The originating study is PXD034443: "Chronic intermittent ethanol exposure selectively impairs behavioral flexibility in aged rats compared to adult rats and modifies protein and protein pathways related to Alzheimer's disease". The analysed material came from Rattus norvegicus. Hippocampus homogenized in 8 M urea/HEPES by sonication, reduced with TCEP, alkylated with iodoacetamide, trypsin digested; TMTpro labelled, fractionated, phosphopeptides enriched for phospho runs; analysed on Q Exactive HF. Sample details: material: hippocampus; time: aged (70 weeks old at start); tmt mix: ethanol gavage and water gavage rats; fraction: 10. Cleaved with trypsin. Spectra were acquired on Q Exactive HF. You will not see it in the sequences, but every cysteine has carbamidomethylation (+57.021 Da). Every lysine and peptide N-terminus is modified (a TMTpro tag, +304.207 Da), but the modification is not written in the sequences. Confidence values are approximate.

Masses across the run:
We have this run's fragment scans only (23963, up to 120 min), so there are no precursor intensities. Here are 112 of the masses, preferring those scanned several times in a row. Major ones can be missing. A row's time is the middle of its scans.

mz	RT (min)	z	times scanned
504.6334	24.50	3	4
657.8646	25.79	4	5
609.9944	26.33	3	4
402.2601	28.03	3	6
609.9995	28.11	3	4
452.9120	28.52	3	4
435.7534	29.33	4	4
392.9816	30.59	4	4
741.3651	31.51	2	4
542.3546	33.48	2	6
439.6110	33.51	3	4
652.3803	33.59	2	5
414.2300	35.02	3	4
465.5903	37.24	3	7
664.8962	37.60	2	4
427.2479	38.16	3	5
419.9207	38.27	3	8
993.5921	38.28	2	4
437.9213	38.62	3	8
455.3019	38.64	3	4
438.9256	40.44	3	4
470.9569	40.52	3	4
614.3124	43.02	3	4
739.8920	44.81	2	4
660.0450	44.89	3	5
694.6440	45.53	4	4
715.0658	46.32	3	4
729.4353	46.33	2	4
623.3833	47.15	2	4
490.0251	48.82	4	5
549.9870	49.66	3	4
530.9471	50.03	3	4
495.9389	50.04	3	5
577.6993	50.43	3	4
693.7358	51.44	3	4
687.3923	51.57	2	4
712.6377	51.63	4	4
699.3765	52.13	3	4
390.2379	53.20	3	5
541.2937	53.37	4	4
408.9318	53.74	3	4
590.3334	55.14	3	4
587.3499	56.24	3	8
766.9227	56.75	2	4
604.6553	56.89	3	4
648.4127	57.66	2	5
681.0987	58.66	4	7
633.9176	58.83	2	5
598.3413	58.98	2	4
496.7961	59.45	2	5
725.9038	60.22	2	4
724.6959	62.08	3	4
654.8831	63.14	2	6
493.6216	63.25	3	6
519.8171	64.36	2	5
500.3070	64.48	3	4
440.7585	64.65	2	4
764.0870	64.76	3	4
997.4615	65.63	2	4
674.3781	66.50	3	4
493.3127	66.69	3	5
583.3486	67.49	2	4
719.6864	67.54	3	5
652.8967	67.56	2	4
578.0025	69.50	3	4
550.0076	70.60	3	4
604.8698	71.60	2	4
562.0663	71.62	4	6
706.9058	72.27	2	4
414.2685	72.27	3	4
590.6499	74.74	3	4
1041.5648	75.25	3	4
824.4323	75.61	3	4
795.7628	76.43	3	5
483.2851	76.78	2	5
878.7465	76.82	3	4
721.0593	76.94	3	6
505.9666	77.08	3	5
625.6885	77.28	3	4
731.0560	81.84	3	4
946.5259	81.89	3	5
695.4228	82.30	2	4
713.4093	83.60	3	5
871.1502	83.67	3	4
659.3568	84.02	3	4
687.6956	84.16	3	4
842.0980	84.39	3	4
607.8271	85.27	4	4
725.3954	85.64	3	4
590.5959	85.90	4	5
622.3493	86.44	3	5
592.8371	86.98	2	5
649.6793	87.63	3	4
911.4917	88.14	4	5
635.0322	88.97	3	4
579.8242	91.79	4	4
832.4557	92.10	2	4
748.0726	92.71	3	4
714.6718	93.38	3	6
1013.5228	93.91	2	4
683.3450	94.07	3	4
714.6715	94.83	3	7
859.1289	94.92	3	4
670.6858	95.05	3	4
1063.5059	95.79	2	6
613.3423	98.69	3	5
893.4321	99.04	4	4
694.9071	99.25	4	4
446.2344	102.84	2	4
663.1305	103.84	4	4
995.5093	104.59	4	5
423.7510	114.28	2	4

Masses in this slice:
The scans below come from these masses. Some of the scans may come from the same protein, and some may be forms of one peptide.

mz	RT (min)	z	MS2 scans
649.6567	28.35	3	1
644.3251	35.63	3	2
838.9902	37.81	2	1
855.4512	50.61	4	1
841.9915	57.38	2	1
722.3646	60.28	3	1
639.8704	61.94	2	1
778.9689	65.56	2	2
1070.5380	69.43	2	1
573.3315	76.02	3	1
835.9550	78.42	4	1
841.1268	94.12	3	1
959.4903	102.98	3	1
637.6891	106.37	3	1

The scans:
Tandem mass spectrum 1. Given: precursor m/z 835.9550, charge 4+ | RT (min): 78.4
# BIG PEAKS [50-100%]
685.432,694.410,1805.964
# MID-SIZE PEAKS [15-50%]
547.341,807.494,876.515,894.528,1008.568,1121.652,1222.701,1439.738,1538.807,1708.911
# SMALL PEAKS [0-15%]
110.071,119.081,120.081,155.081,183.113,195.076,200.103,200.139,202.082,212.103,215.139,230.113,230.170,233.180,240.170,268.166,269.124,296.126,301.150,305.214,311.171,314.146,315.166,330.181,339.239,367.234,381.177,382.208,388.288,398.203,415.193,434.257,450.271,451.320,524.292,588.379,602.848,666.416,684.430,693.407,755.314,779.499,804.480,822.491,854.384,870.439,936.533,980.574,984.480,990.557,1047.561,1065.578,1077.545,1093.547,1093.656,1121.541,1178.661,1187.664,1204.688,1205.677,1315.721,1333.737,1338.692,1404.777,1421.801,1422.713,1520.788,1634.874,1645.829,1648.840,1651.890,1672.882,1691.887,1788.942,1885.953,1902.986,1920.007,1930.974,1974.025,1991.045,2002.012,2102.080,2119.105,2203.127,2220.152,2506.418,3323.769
Assignments: 451.320 y1, 588.379 y2, 685.432 y3, 822.491 y4, 936.533 y5, 1065.578 y6, 1178.661 y7, 1338.692 y8, 1439.738 y9, 1538.807 y10, 1651.890 y11, 1708.911 y12, 1805.964 y13, 1920.007 y14, 1991.045 y15, 2119.105 y16, 2220.152 y17, 434.257 b1, 547.341 b2, 694.410 b3, 807.494 b4, 894.528 b5, 1008.568 b6, 1121.652 b7, 1222.701 b8, 1421.801 b10, 804.480 y4-H2O, 1047.561 y6-H2O, 1422.713 y9-NH3, 1520.788 y10-H2O, 1634.874 y11-NH3, 1691.887 y12-NH3, 1788.942 y13-NH3, 1902.986 y14-NH3, 1974.025 y15-NH3, 2102.080 y16-NH3, 2203.127 y17-NH3, 876.515 b5-H2O, 990.557 b6-H2O, 1204.688 b8-H2O, 1205.677 b8-NH3, 1333.737 b9-NH3, 1404.777 b10-NH3, 1672.882 b13-NH3, 666.416 a3, 779.499 a4, 980.574 a6, 1093.656 a7, 155.081 int(PG), 200.103 int(QA), 202.082 int(SN), 212.103 int(NP), 215.139 int(IT), 230.113 int(TQ), 268.166 int(PGI), 269.124 int(NPG), 301.150 int(TQA), 314.146 int(QAN), 315.166 int(ISN), 367.234 int(PGIV), 382.208 int(NPGI), 415.193 int(TQAN), 110.071 H immonium, 120.081 F immonium, 305.214 whole tag
Best candidate: EIFISNITQANPGIVTCLENHPHK [99%]

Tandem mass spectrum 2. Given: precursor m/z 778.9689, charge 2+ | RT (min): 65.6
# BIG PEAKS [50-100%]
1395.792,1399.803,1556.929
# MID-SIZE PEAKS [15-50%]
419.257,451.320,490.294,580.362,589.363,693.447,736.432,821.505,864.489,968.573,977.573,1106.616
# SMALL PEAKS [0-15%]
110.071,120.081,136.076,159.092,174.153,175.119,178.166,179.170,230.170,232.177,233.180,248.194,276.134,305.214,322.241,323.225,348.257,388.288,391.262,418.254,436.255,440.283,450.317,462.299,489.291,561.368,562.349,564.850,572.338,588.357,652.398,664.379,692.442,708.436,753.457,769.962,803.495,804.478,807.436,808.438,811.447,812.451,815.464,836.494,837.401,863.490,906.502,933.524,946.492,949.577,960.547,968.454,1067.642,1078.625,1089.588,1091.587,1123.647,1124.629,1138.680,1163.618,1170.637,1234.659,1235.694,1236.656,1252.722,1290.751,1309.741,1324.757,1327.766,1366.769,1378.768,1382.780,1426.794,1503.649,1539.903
Assignments: 451.320 y1, 580.362 y2, 693.447 y3, 821.505 y4, 968.573 y5, 1067.642 y6, 1138.680 y7, 419.257 b1, 490.294 b2, 589.363 b3, 736.432 b4, 864.489 b5, 977.573 b6, 1106.616 b7, 562.349 y2-H2O, 803.495 y4-H2O, 804.478 y4-NH3, 572.338 b3-NH3, 960.547 b6-NH3, 1089.588 b7-NH3, 391.262 a1, 462.299 a2, 561.368 a3, 708.436 a4, 836.494 a5, 949.577 a6, 1078.625 a7, 769.962 parent-H2O(2+), 1556.929 parent, 276.134 int(FQ), 120.081 F immonium, 305.214 whole tag
Best candidate: NAVFQLEK [99%]

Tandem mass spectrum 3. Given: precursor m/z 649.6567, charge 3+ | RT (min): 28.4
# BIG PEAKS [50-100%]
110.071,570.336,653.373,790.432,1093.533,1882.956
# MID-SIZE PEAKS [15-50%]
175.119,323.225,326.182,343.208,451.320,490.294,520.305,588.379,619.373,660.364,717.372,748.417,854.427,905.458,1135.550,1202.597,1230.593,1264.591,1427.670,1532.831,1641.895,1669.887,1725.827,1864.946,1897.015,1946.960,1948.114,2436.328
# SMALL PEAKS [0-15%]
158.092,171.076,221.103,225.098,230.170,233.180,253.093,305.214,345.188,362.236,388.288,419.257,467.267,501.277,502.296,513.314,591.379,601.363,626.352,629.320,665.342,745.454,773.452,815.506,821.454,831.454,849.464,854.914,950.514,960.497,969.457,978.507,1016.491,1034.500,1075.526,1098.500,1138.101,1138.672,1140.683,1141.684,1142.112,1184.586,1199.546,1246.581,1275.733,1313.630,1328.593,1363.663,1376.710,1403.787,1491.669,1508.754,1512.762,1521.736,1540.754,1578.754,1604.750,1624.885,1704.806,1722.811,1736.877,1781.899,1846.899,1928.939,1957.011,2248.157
Assignments: 175.119 y1, 343.208 y3, 513.314 y5, 570.336 y6, 717.372 y7, 854.427 y8, 969.457 y9, 1098.500 y10, 1199.546 y11, 1328.593 y12, 1427.670 y13, 362.236 b1, 419.257 b2, 520.305 b3, 619.373 b4, 748.417 b5, 849.464 b6, 978.507 b7, 1093.533 b8, 1230.593 b9, 1491.669 b12, 1604.750 b13, 158.092 y1-NH3, 326.182 y3-NH3, 653.373 y7-CH4SO, 790.432 y8-CH4SO, 905.458 y9-CH4SO, 1034.500 y10-CH4SO, 1135.550 y11-CH4SO, 1264.591 y12-CH4SO, 1363.663 y13-CH4SO, 1521.736 y15-CH4SO, 502.296 b3-H2O, 601.363 b4-H2O, 831.454 b6-H2O, 960.497 b7-H2O, 1075.526 b8-H2O, 1313.630 b10-CH4SO, 1540.754 b13-CH4SO, 591.379 a4, 950.514 a7, 1202.597 a9, 1946.960 parent, 225.098 int(DH-CO), 253.093 int(DH), 110.071 H immonium, 305.214 whole tag
Best candidate: GGTVETEDHM[+15.9949]GGIPAR [99%]

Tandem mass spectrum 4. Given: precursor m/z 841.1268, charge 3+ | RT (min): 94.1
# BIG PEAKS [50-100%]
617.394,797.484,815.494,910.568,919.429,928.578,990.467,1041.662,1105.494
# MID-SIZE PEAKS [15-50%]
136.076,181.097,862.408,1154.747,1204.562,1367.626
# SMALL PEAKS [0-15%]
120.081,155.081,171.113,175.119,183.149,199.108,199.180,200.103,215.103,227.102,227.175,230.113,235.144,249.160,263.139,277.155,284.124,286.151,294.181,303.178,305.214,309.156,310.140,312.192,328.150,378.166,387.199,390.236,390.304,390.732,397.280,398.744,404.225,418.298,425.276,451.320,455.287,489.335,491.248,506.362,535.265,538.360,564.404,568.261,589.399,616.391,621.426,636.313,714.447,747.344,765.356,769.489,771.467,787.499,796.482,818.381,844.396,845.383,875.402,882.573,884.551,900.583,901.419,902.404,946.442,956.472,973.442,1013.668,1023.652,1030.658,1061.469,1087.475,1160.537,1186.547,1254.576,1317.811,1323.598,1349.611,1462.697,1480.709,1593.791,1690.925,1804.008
Assignments: 175.119 y1, 303.178 y2, 404.225 y3, 535.265 y4, 636.313 y5, 765.356 y6, 862.408 y7, 919.429 y8, 990.467 y9, 1105.494 y10, 1204.562 y11, 1367.626 y12, 1480.709 y13, 1593.791 y14, 418.298 b1, 489.335 b2, 617.394 b3, 714.447 b4, 815.494 b5, 928.578 b6, 1041.662 b7, 1154.747 b8, 1317.811 b9, 286.151 y2-NH3, 387.199 y3-NH3, 747.344 y6-H2O, 844.396 y7-H2O, 845.383 y7-NH3, 901.419 y8-H2O, 902.404 y8-NH3, 973.442 y9-NH3, 1087.475 y10-H2O, 1186.547 y11-H2O, 1349.611 y12-H2O, 1462.697 y13-H2O, 797.484 b5-H2O, 910.568 b6-H2O, 1023.652 b7-H2O, 390.304 a1, 589.399 a3, 787.499 a5, 900.583 a6, 1013.668 a7, 155.081 int(GP), 171.113 int(PT-CO), 181.097 int(PT-H2O), 199.108 int(PT), 199.180 int(LL-CO), 200.103 int(AQ), 215.103 int(VD), 227.102 int(PE), 227.175 int(LL), 230.113 int(TQ), 235.144 int(YV-CO), 249.160 int(LY-CO), 263.139 int(YV), 277.155 int(LY), 284.124 int(GPE), 294.181 int(PTL-H2O), 310.140 int(PET-H2O), 312.192 int(PTL), 328.150 int(PET), 378.166 int(YVD), 390.236 int(LLY), 425.276 int(PTLL), 491.248 int(LYVD), 538.360 int(PTLLL), 136.076 Y immonium, 305.214 whole tag
Best candidate: IAQPTLLLYVDAGPETMTQR [99%]

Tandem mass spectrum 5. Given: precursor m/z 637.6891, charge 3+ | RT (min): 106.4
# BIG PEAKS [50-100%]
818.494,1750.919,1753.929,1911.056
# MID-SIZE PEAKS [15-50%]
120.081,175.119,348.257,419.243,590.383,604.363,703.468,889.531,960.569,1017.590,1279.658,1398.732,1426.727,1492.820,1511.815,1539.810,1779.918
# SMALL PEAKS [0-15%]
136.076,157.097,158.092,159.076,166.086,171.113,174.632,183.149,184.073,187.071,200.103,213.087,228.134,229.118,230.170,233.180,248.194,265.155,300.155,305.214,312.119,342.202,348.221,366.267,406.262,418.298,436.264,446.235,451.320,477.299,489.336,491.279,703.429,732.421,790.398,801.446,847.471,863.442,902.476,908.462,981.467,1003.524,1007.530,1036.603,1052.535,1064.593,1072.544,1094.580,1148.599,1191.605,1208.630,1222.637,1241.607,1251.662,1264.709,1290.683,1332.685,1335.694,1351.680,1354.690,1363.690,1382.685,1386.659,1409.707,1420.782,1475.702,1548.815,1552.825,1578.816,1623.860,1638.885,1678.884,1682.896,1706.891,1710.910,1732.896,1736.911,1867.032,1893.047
Assignments: 175.119 y1, 419.243 y3, 847.471 y7, 1208.630 y10, 1420.782 y12, 491.279 b2, 604.363 b3, 703.429 b4, 1064.593 b7, 1264.709 b9, 1492.820 b11, 1623.860 b12, 158.092 y1-NH3, 981.467 y8-NH3, 1191.605 y10-NH3, 1290.683 y11-NH3, 1036.603 a7, 1911.056 parent, 305.214 whole tag
Best candidate: GELVPLETVLDMLR with a sodium ion in place of a proton (+21.982 Da) (unlocalised) [40%]

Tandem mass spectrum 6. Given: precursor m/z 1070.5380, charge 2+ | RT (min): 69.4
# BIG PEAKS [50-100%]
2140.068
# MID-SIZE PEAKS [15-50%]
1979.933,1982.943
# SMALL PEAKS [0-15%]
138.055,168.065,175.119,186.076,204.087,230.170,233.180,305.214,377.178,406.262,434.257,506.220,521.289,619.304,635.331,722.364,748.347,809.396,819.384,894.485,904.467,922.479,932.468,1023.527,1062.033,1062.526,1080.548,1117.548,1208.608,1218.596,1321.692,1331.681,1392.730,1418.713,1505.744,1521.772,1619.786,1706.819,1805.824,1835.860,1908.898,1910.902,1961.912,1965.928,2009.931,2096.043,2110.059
Assignments: 175.119 y1, 377.178 y3, 506.220 y4, 619.304 y5, 748.347 y6, 819.384 y7, 932.468 y8, 1117.548 y10, 1218.596 y11, 1331.681 y12, 1418.713 y13, 1505.744 y14, 1619.786 y15, 1706.819 y16, 434.257 b1, 521.289 b2, 635.331 b3, 722.364 b4, 809.396 b5, 922.479 b6, 1023.527 b7, 1080.548 b8, 1208.608 b9, 1321.692 b10, 1392.730 b11, 1521.772 b12, 904.467 b6-H2O, 406.262 a1, 894.485 a6, 1062.033 parent-NH3(2+), 2140.068 parent, 305.214 whole tag, 1062.526 parent-NH3(2+) 13C
Best candidate: ESNSSLTGQLAELESDR [99%]

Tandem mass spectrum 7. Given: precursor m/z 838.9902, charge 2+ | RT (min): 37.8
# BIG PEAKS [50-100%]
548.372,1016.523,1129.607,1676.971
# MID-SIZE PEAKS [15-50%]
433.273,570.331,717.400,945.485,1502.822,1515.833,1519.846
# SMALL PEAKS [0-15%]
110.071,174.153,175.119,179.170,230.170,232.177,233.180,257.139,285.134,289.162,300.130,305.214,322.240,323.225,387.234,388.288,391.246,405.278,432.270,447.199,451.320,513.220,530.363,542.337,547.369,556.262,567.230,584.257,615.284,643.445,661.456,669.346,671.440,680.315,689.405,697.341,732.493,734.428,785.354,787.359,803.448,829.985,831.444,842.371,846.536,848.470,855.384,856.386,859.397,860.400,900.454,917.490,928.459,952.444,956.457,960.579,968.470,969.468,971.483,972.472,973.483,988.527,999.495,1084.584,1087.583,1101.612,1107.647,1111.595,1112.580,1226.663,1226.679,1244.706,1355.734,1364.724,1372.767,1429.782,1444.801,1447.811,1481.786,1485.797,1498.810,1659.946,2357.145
Assignments: 451.320 y1, 548.372 y2, 661.456 y3, 732.493 y4, 846.536 y5, 960.579 y6, 1107.647 y7, 1244.706 y8, 433.273 b1, 570.331 b2, 717.400 b3, 831.444 b4, 945.485 b5, 1016.523 b6, 1129.607 b7, 1226.663 b8, 530.363 y2-H2O, 643.445 y3-H2O, 928.459 b5-NH3, 999.495 b6-NH3, 1111.595 b7-H2O, 1112.580 b7-NH3, 405.278 a1, 542.337 a2, 689.405 a3, 803.448 a4, 917.490 a5, 988.527 a6, 1101.612 a7, 829.985 parent-H2O(2+), 1676.971 parent, 257.139 int(HF-CO), 285.134 int(HF), 300.130 int(NNA), 447.199 int(FNNA), 513.220 int(HFNN), 110.071 H immonium, 305.214 whole tag
Best candidate: QHFNNALPK [99%]

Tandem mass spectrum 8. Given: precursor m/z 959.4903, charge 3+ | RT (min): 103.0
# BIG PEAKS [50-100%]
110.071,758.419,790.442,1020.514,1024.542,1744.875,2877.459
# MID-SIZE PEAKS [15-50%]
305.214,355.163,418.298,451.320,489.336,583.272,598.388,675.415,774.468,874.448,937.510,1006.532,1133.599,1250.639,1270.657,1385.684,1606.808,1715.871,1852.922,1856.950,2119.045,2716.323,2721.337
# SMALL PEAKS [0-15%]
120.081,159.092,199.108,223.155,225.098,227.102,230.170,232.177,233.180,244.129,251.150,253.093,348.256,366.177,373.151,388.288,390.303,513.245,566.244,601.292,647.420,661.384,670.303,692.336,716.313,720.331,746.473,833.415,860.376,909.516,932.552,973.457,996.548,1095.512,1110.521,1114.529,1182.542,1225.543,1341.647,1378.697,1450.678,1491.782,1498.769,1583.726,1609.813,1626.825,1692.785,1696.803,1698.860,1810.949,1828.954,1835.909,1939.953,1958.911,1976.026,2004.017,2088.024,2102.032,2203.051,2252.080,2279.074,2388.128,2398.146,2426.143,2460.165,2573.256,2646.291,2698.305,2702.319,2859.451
Assignments: 451.320 y1, 598.388 y2, 758.419 y3, 1020.514 y5, 1133.599 y6, 1270.657 y7, 1385.684 y8, 1498.769 y9, 1626.825 y10, 1852.922 y12, 1939.953 y13, 2388.128 y16, 418.298 b1, 489.336 b2, 675.415 b3, 790.442 b4, 937.510 b5, 1024.542 b6, 1250.639 b8, 1378.697 b9, 1491.782 b10, 1606.808 b11, 1856.950 b13, 2004.017 b14, 2119.045 b15, 2279.074 b16, 2426.143 b17, 1609.813 y10-NH3, 1835.909 y12-NH3, 1006.532 b6-H2O, 2102.032 b15-NH3, 390.303 a1, 647.420 a3, 909.516 a5, 996.548 a6, 1828.954 a13, 1976.026 a14, 2398.146 a17, 199.108 int(PE-CO), 223.155 int(HL-CO), 225.098 int(DH-CO), 227.102 int(PE), 251.150 int(HL), 253.093 int(DH), 355.163 int(PEQ), 366.177 int(LDH), 373.151 int(AWD), 513.245 int(DHLF), 583.272 int(PEQLD), 720.331 int(PEQLDH), 110.071 H immonium, 120.081 F immonium, 159.092 W immonium, 305.214 whole tag
Best candidate: LAWDFSPEQLDHLFDCFK [99%]

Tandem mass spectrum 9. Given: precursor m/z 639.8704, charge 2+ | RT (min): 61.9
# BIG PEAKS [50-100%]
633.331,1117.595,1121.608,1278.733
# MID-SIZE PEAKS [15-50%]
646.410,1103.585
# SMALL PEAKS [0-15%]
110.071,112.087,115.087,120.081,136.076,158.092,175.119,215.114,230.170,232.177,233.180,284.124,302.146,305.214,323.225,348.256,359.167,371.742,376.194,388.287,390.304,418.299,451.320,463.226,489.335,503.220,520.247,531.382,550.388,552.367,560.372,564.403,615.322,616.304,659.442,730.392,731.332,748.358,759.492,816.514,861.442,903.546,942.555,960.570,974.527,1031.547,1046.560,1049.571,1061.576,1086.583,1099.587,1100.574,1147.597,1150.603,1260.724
Assignments: 175.119 y1, 376.194 y4, 463.226 y5, 520.247 y6, 633.331 y7, 748.358 y8, 861.442 y9, 418.299 b1, 531.382 b2, 646.410 b3, 759.492 b4, 816.514 b5, 903.546 b6, 960.570 b7, 158.092 y1-NH3, 215.114 y2-NH3, 302.146 y3-NH3, 359.167 y4-NH3, 503.220 y6-NH3, 615.322 y7-H2O, 616.304 y7-NH3, 731.332 y8-NH3, 942.555 b7-H2O, 390.304 a1, 1278.733 parent, 112.087 R-NH3 immonium, 305.214 whole tag
Best candidate: ILDLGSGSGR [99%]

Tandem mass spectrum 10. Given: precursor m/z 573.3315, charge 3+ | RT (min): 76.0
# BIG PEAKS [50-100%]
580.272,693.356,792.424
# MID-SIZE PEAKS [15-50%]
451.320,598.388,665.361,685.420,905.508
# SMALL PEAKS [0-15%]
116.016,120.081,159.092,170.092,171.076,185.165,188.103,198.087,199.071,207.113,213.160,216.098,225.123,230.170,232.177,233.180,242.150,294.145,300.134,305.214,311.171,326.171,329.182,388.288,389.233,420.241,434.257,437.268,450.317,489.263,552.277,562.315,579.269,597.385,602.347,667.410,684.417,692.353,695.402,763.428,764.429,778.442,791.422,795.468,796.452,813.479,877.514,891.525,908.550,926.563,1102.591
Assignments: 451.320 y1, 598.388 y2, 685.420 y3, 813.479 y4, 926.563 y5, 420.241 b1, 580.272 b2, 693.356 b3, 792.424 b4, 905.508 b5, 667.410 y3-H2O, 795.468 y4-H2O, 796.452 y4-NH3, 908.550 y5-H2O, 1102.591 b7-H2O, 552.277 a2, 665.361 a3, 764.429 a4, 877.514 a5, 185.165 int(LV-CO), 188.103 int(QS-CO), 198.087 int(QS-H2O), 213.160 int(LV), 216.098 int(QS), 242.150 int(LQ), 311.171 int(LQS-H2O), 329.182 int(LQS), 120.081 F immonium, 305.214 whole tag
Best candidate: DCLVLQSFK [99%]

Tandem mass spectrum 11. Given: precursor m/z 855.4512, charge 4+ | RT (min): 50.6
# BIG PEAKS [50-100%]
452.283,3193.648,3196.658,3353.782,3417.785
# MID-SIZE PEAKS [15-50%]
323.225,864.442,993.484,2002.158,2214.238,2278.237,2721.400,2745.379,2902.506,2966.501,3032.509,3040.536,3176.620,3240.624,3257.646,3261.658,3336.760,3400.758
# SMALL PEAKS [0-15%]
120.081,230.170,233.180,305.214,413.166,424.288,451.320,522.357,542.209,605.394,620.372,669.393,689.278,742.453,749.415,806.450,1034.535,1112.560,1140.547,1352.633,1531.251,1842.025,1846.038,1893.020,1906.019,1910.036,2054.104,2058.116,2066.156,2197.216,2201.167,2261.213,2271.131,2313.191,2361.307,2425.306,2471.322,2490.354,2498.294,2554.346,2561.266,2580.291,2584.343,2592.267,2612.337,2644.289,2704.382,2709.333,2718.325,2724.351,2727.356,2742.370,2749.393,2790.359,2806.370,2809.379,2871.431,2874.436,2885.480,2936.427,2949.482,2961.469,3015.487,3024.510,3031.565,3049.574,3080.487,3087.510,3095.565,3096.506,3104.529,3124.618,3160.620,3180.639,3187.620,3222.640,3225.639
Assignments: none
Best candidate: unknown

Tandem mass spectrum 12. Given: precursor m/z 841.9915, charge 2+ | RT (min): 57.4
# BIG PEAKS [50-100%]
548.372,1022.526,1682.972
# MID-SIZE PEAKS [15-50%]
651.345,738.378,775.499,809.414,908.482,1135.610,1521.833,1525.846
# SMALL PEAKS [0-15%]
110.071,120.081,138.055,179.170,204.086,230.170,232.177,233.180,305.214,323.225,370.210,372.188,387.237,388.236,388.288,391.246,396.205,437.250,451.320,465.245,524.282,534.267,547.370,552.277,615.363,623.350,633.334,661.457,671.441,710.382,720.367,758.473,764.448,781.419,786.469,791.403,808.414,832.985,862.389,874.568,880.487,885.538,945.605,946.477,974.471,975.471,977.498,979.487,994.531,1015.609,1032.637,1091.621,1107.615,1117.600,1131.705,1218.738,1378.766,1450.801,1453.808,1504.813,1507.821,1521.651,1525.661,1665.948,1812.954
Assignments: 451.320 y1, 548.372 y2, 661.457 y3, 775.499 y4, 874.568 y5, 945.605 y6, 1032.637 y7, 1131.705 y8, 1218.738 y9, 465.245 b1, 552.277 b2, 651.345 b3, 738.378 b4, 809.414 b5, 908.482 b6, 1022.526 b7, 1135.610 b8, 758.473 y4-NH3, 1015.609 y7-NH3, 534.267 b2-H2O, 633.334 b3-H2O, 720.367 b4-H2O, 791.403 b5-H2O, 1117.600 b8-H2O, 437.250 a1, 524.282 a2, 623.350 a3, 710.382 a4, 781.419 a5, 880.487 a6, 994.531 a7, 1107.615 a8, 832.985 parent-H2O(2+), 1682.972 parent, 372.188 int(SAVN), 305.214 whole tag
Best candidate: CSVSAVNLPK [99%]

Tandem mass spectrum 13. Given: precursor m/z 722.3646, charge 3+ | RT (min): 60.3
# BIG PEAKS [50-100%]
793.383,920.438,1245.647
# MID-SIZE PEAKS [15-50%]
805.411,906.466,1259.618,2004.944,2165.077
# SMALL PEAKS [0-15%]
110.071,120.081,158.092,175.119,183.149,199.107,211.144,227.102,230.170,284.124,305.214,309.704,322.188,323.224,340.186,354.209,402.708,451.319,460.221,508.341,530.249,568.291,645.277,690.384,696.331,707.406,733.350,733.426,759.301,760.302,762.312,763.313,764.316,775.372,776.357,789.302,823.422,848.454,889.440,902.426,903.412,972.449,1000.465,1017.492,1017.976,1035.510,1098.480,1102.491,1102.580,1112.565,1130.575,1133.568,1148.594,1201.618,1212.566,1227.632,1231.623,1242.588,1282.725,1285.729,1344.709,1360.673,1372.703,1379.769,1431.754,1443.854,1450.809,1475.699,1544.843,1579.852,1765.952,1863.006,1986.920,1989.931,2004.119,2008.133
Assignments: 175.119 y1, 322.188 y2, 696.331 y6, 793.383 y7, 906.466 y8, 1035.510 y9, 1148.594 y10, 1245.647 y11, 1360.673 y12, 1475.699 y13, 690.384 b4, 805.411 b5, 920.438 b6, 1017.492 b7, 1130.575 b8, 1259.618 b9, 1372.703 b10, 158.092 y1-NH3, 775.372 y7-H2O, 776.357 y7-NH3, 889.440 y8-NH3, 1227.632 y11-H2O, 902.426 b6-H2O, 903.412 b6-NH3, 1000.465 b7-NH3, 1112.565 b8-H2O, 1242.588 b9-NH3, 1102.580 a8, 1231.623 a9, 1344.709 a10, 2165.077 parent, 183.149 int(PL-CO), 199.107 int(PE-CO), 211.144 int(PL), 227.102 int(PE), 284.124 int(PEG), 340.186 int(PLE), 120.081 F immonium, 305.214 whole tag
Best candidate: RGGDDDPLELPEGTSFR [99%]

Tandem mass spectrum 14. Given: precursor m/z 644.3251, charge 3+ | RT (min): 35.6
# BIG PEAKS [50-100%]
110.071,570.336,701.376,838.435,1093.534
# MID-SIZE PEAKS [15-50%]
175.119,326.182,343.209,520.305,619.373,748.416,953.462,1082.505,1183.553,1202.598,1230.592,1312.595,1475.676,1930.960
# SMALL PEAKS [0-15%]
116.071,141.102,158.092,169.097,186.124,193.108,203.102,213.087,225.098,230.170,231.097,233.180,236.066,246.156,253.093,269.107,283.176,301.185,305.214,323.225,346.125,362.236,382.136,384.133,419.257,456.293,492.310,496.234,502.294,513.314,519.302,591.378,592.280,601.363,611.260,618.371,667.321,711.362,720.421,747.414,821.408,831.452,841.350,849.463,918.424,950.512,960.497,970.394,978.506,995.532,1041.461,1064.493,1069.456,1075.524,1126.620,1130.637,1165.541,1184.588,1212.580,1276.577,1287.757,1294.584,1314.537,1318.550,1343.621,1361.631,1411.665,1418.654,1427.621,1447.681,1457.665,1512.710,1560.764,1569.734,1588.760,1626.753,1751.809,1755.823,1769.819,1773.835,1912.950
Relative to scan 3, this peptide measures about 15.99 Da lighter. The peaks in common include that scan's b6, b7, b8, b9, y1, y3, y5 and y6. Shifted by that mass: that scan's b12 to 1475.676, b13 to 1588.760, y7 to 701.376, y8 to 838.435, y9 to 953.462.
Assignments: 175.119 y1, 246.156 y2, 343.209 y3, 456.293 y4, 513.314 y5, 570.336 y6, 701.376 y7, 838.435 y8, 953.462 y9, 1082.505 y10, 1183.553 y11, 592.280 y11(2+), 1312.595 y12, 1411.665 y13, 1512.710 y14, 1569.734 y15, 362.236 b1, 419.257 b2, 520.305 b3, 619.373 b4, 748.416 b5, 849.463 b6, 978.506 b7, 1093.534 b8, 1230.592 b9, 1361.631 b10, 1418.654 b11, 1475.676 b12, 1588.760 b13, 158.092 y1-NH3, 326.182 y3-NH3, 821.408 y8-NH3, 1064.493 y10-H2O, 1165.541 y11-H2O, 1294.584 y12-H2O, 502.294 b3-H2O, 601.363 b4-H2O, 831.452 b6-H2O, 960.497 b7-H2O, 1075.524 b8-H2O, 1212.580 b9-H2O, 1343.621 b10-H2O, 1457.665 b12-H2O, 492.310 a3, 591.378 a4, 720.421 a5, 950.512 a7, 1202.598 a9, 1447.681 a12, 1560.764 a13, 1930.960 parent, 141.102 int(PA-CO), 169.097 int(PA), 203.102 int(ET-CO), 213.087 int(ET-H2O), 225.098 int(DH-CO), 231.097 int(ET), 253.093 int(DH), 269.107 int(HM), 346.125 int(TED), 382.136 int(EDH), 384.133 int(DHM), 110.071 H immonium, 305.214 whole tag
Best candidate: GGTVETEDHMGGIPAR [99%]

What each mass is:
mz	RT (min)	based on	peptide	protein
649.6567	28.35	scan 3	GGTVETEDHM[+15.9949]GGIPAR	Pip5k1a
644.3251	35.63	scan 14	GGTVETEDHMGGIPAR	Pip5k1a
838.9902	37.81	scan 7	QHFNNALPK	Dclk2
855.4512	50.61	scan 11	unknown	-
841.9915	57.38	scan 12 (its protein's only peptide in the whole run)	CSVSAVNLPK	Map7d1 (rests on one peptide)
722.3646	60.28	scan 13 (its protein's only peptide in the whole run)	RGGDDDPLELPEGTSFR	Purg (rests on one peptide)
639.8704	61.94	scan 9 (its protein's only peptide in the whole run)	ILDLGSGSGR	As3mt (rests on one peptide)
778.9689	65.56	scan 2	NAVFQLEK	Uba6
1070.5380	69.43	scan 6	ESNSSLTGQLAELESDR	Ccdc136
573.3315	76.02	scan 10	DCLVLQSFK	Pip5k1a
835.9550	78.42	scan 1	EIFISNITQANPGIVTCLENHPHK	Uba6
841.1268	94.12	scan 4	IAQPTLLLYVDAGPETMTQR	Ak1
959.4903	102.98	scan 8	LAWDFSPEQLDHLFDCFK	Usp9x
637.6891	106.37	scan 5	GELVPLETVLDMLR + a sodium ion in place of a proton (+21.982 Da) (site open) (only a guess)	Ak1, if the peptide is right

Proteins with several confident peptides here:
- Scans 1 and 2: 2 peptides of Ubiquitin-like modifier activating enzyme 6 (Uba6, A0ABK0LTY5). These scans cover residues 479-502 and 1087-1094 of its 1317 residues.
- Scans 3, 10 and 14: 2 peptides of Phosphatidylinositol 4-phosphate 5-kinase type-1 alpha (Pip5k1a, D3ZSI8). These scans cover residues 295-303 and 358-373 of its 546 residues.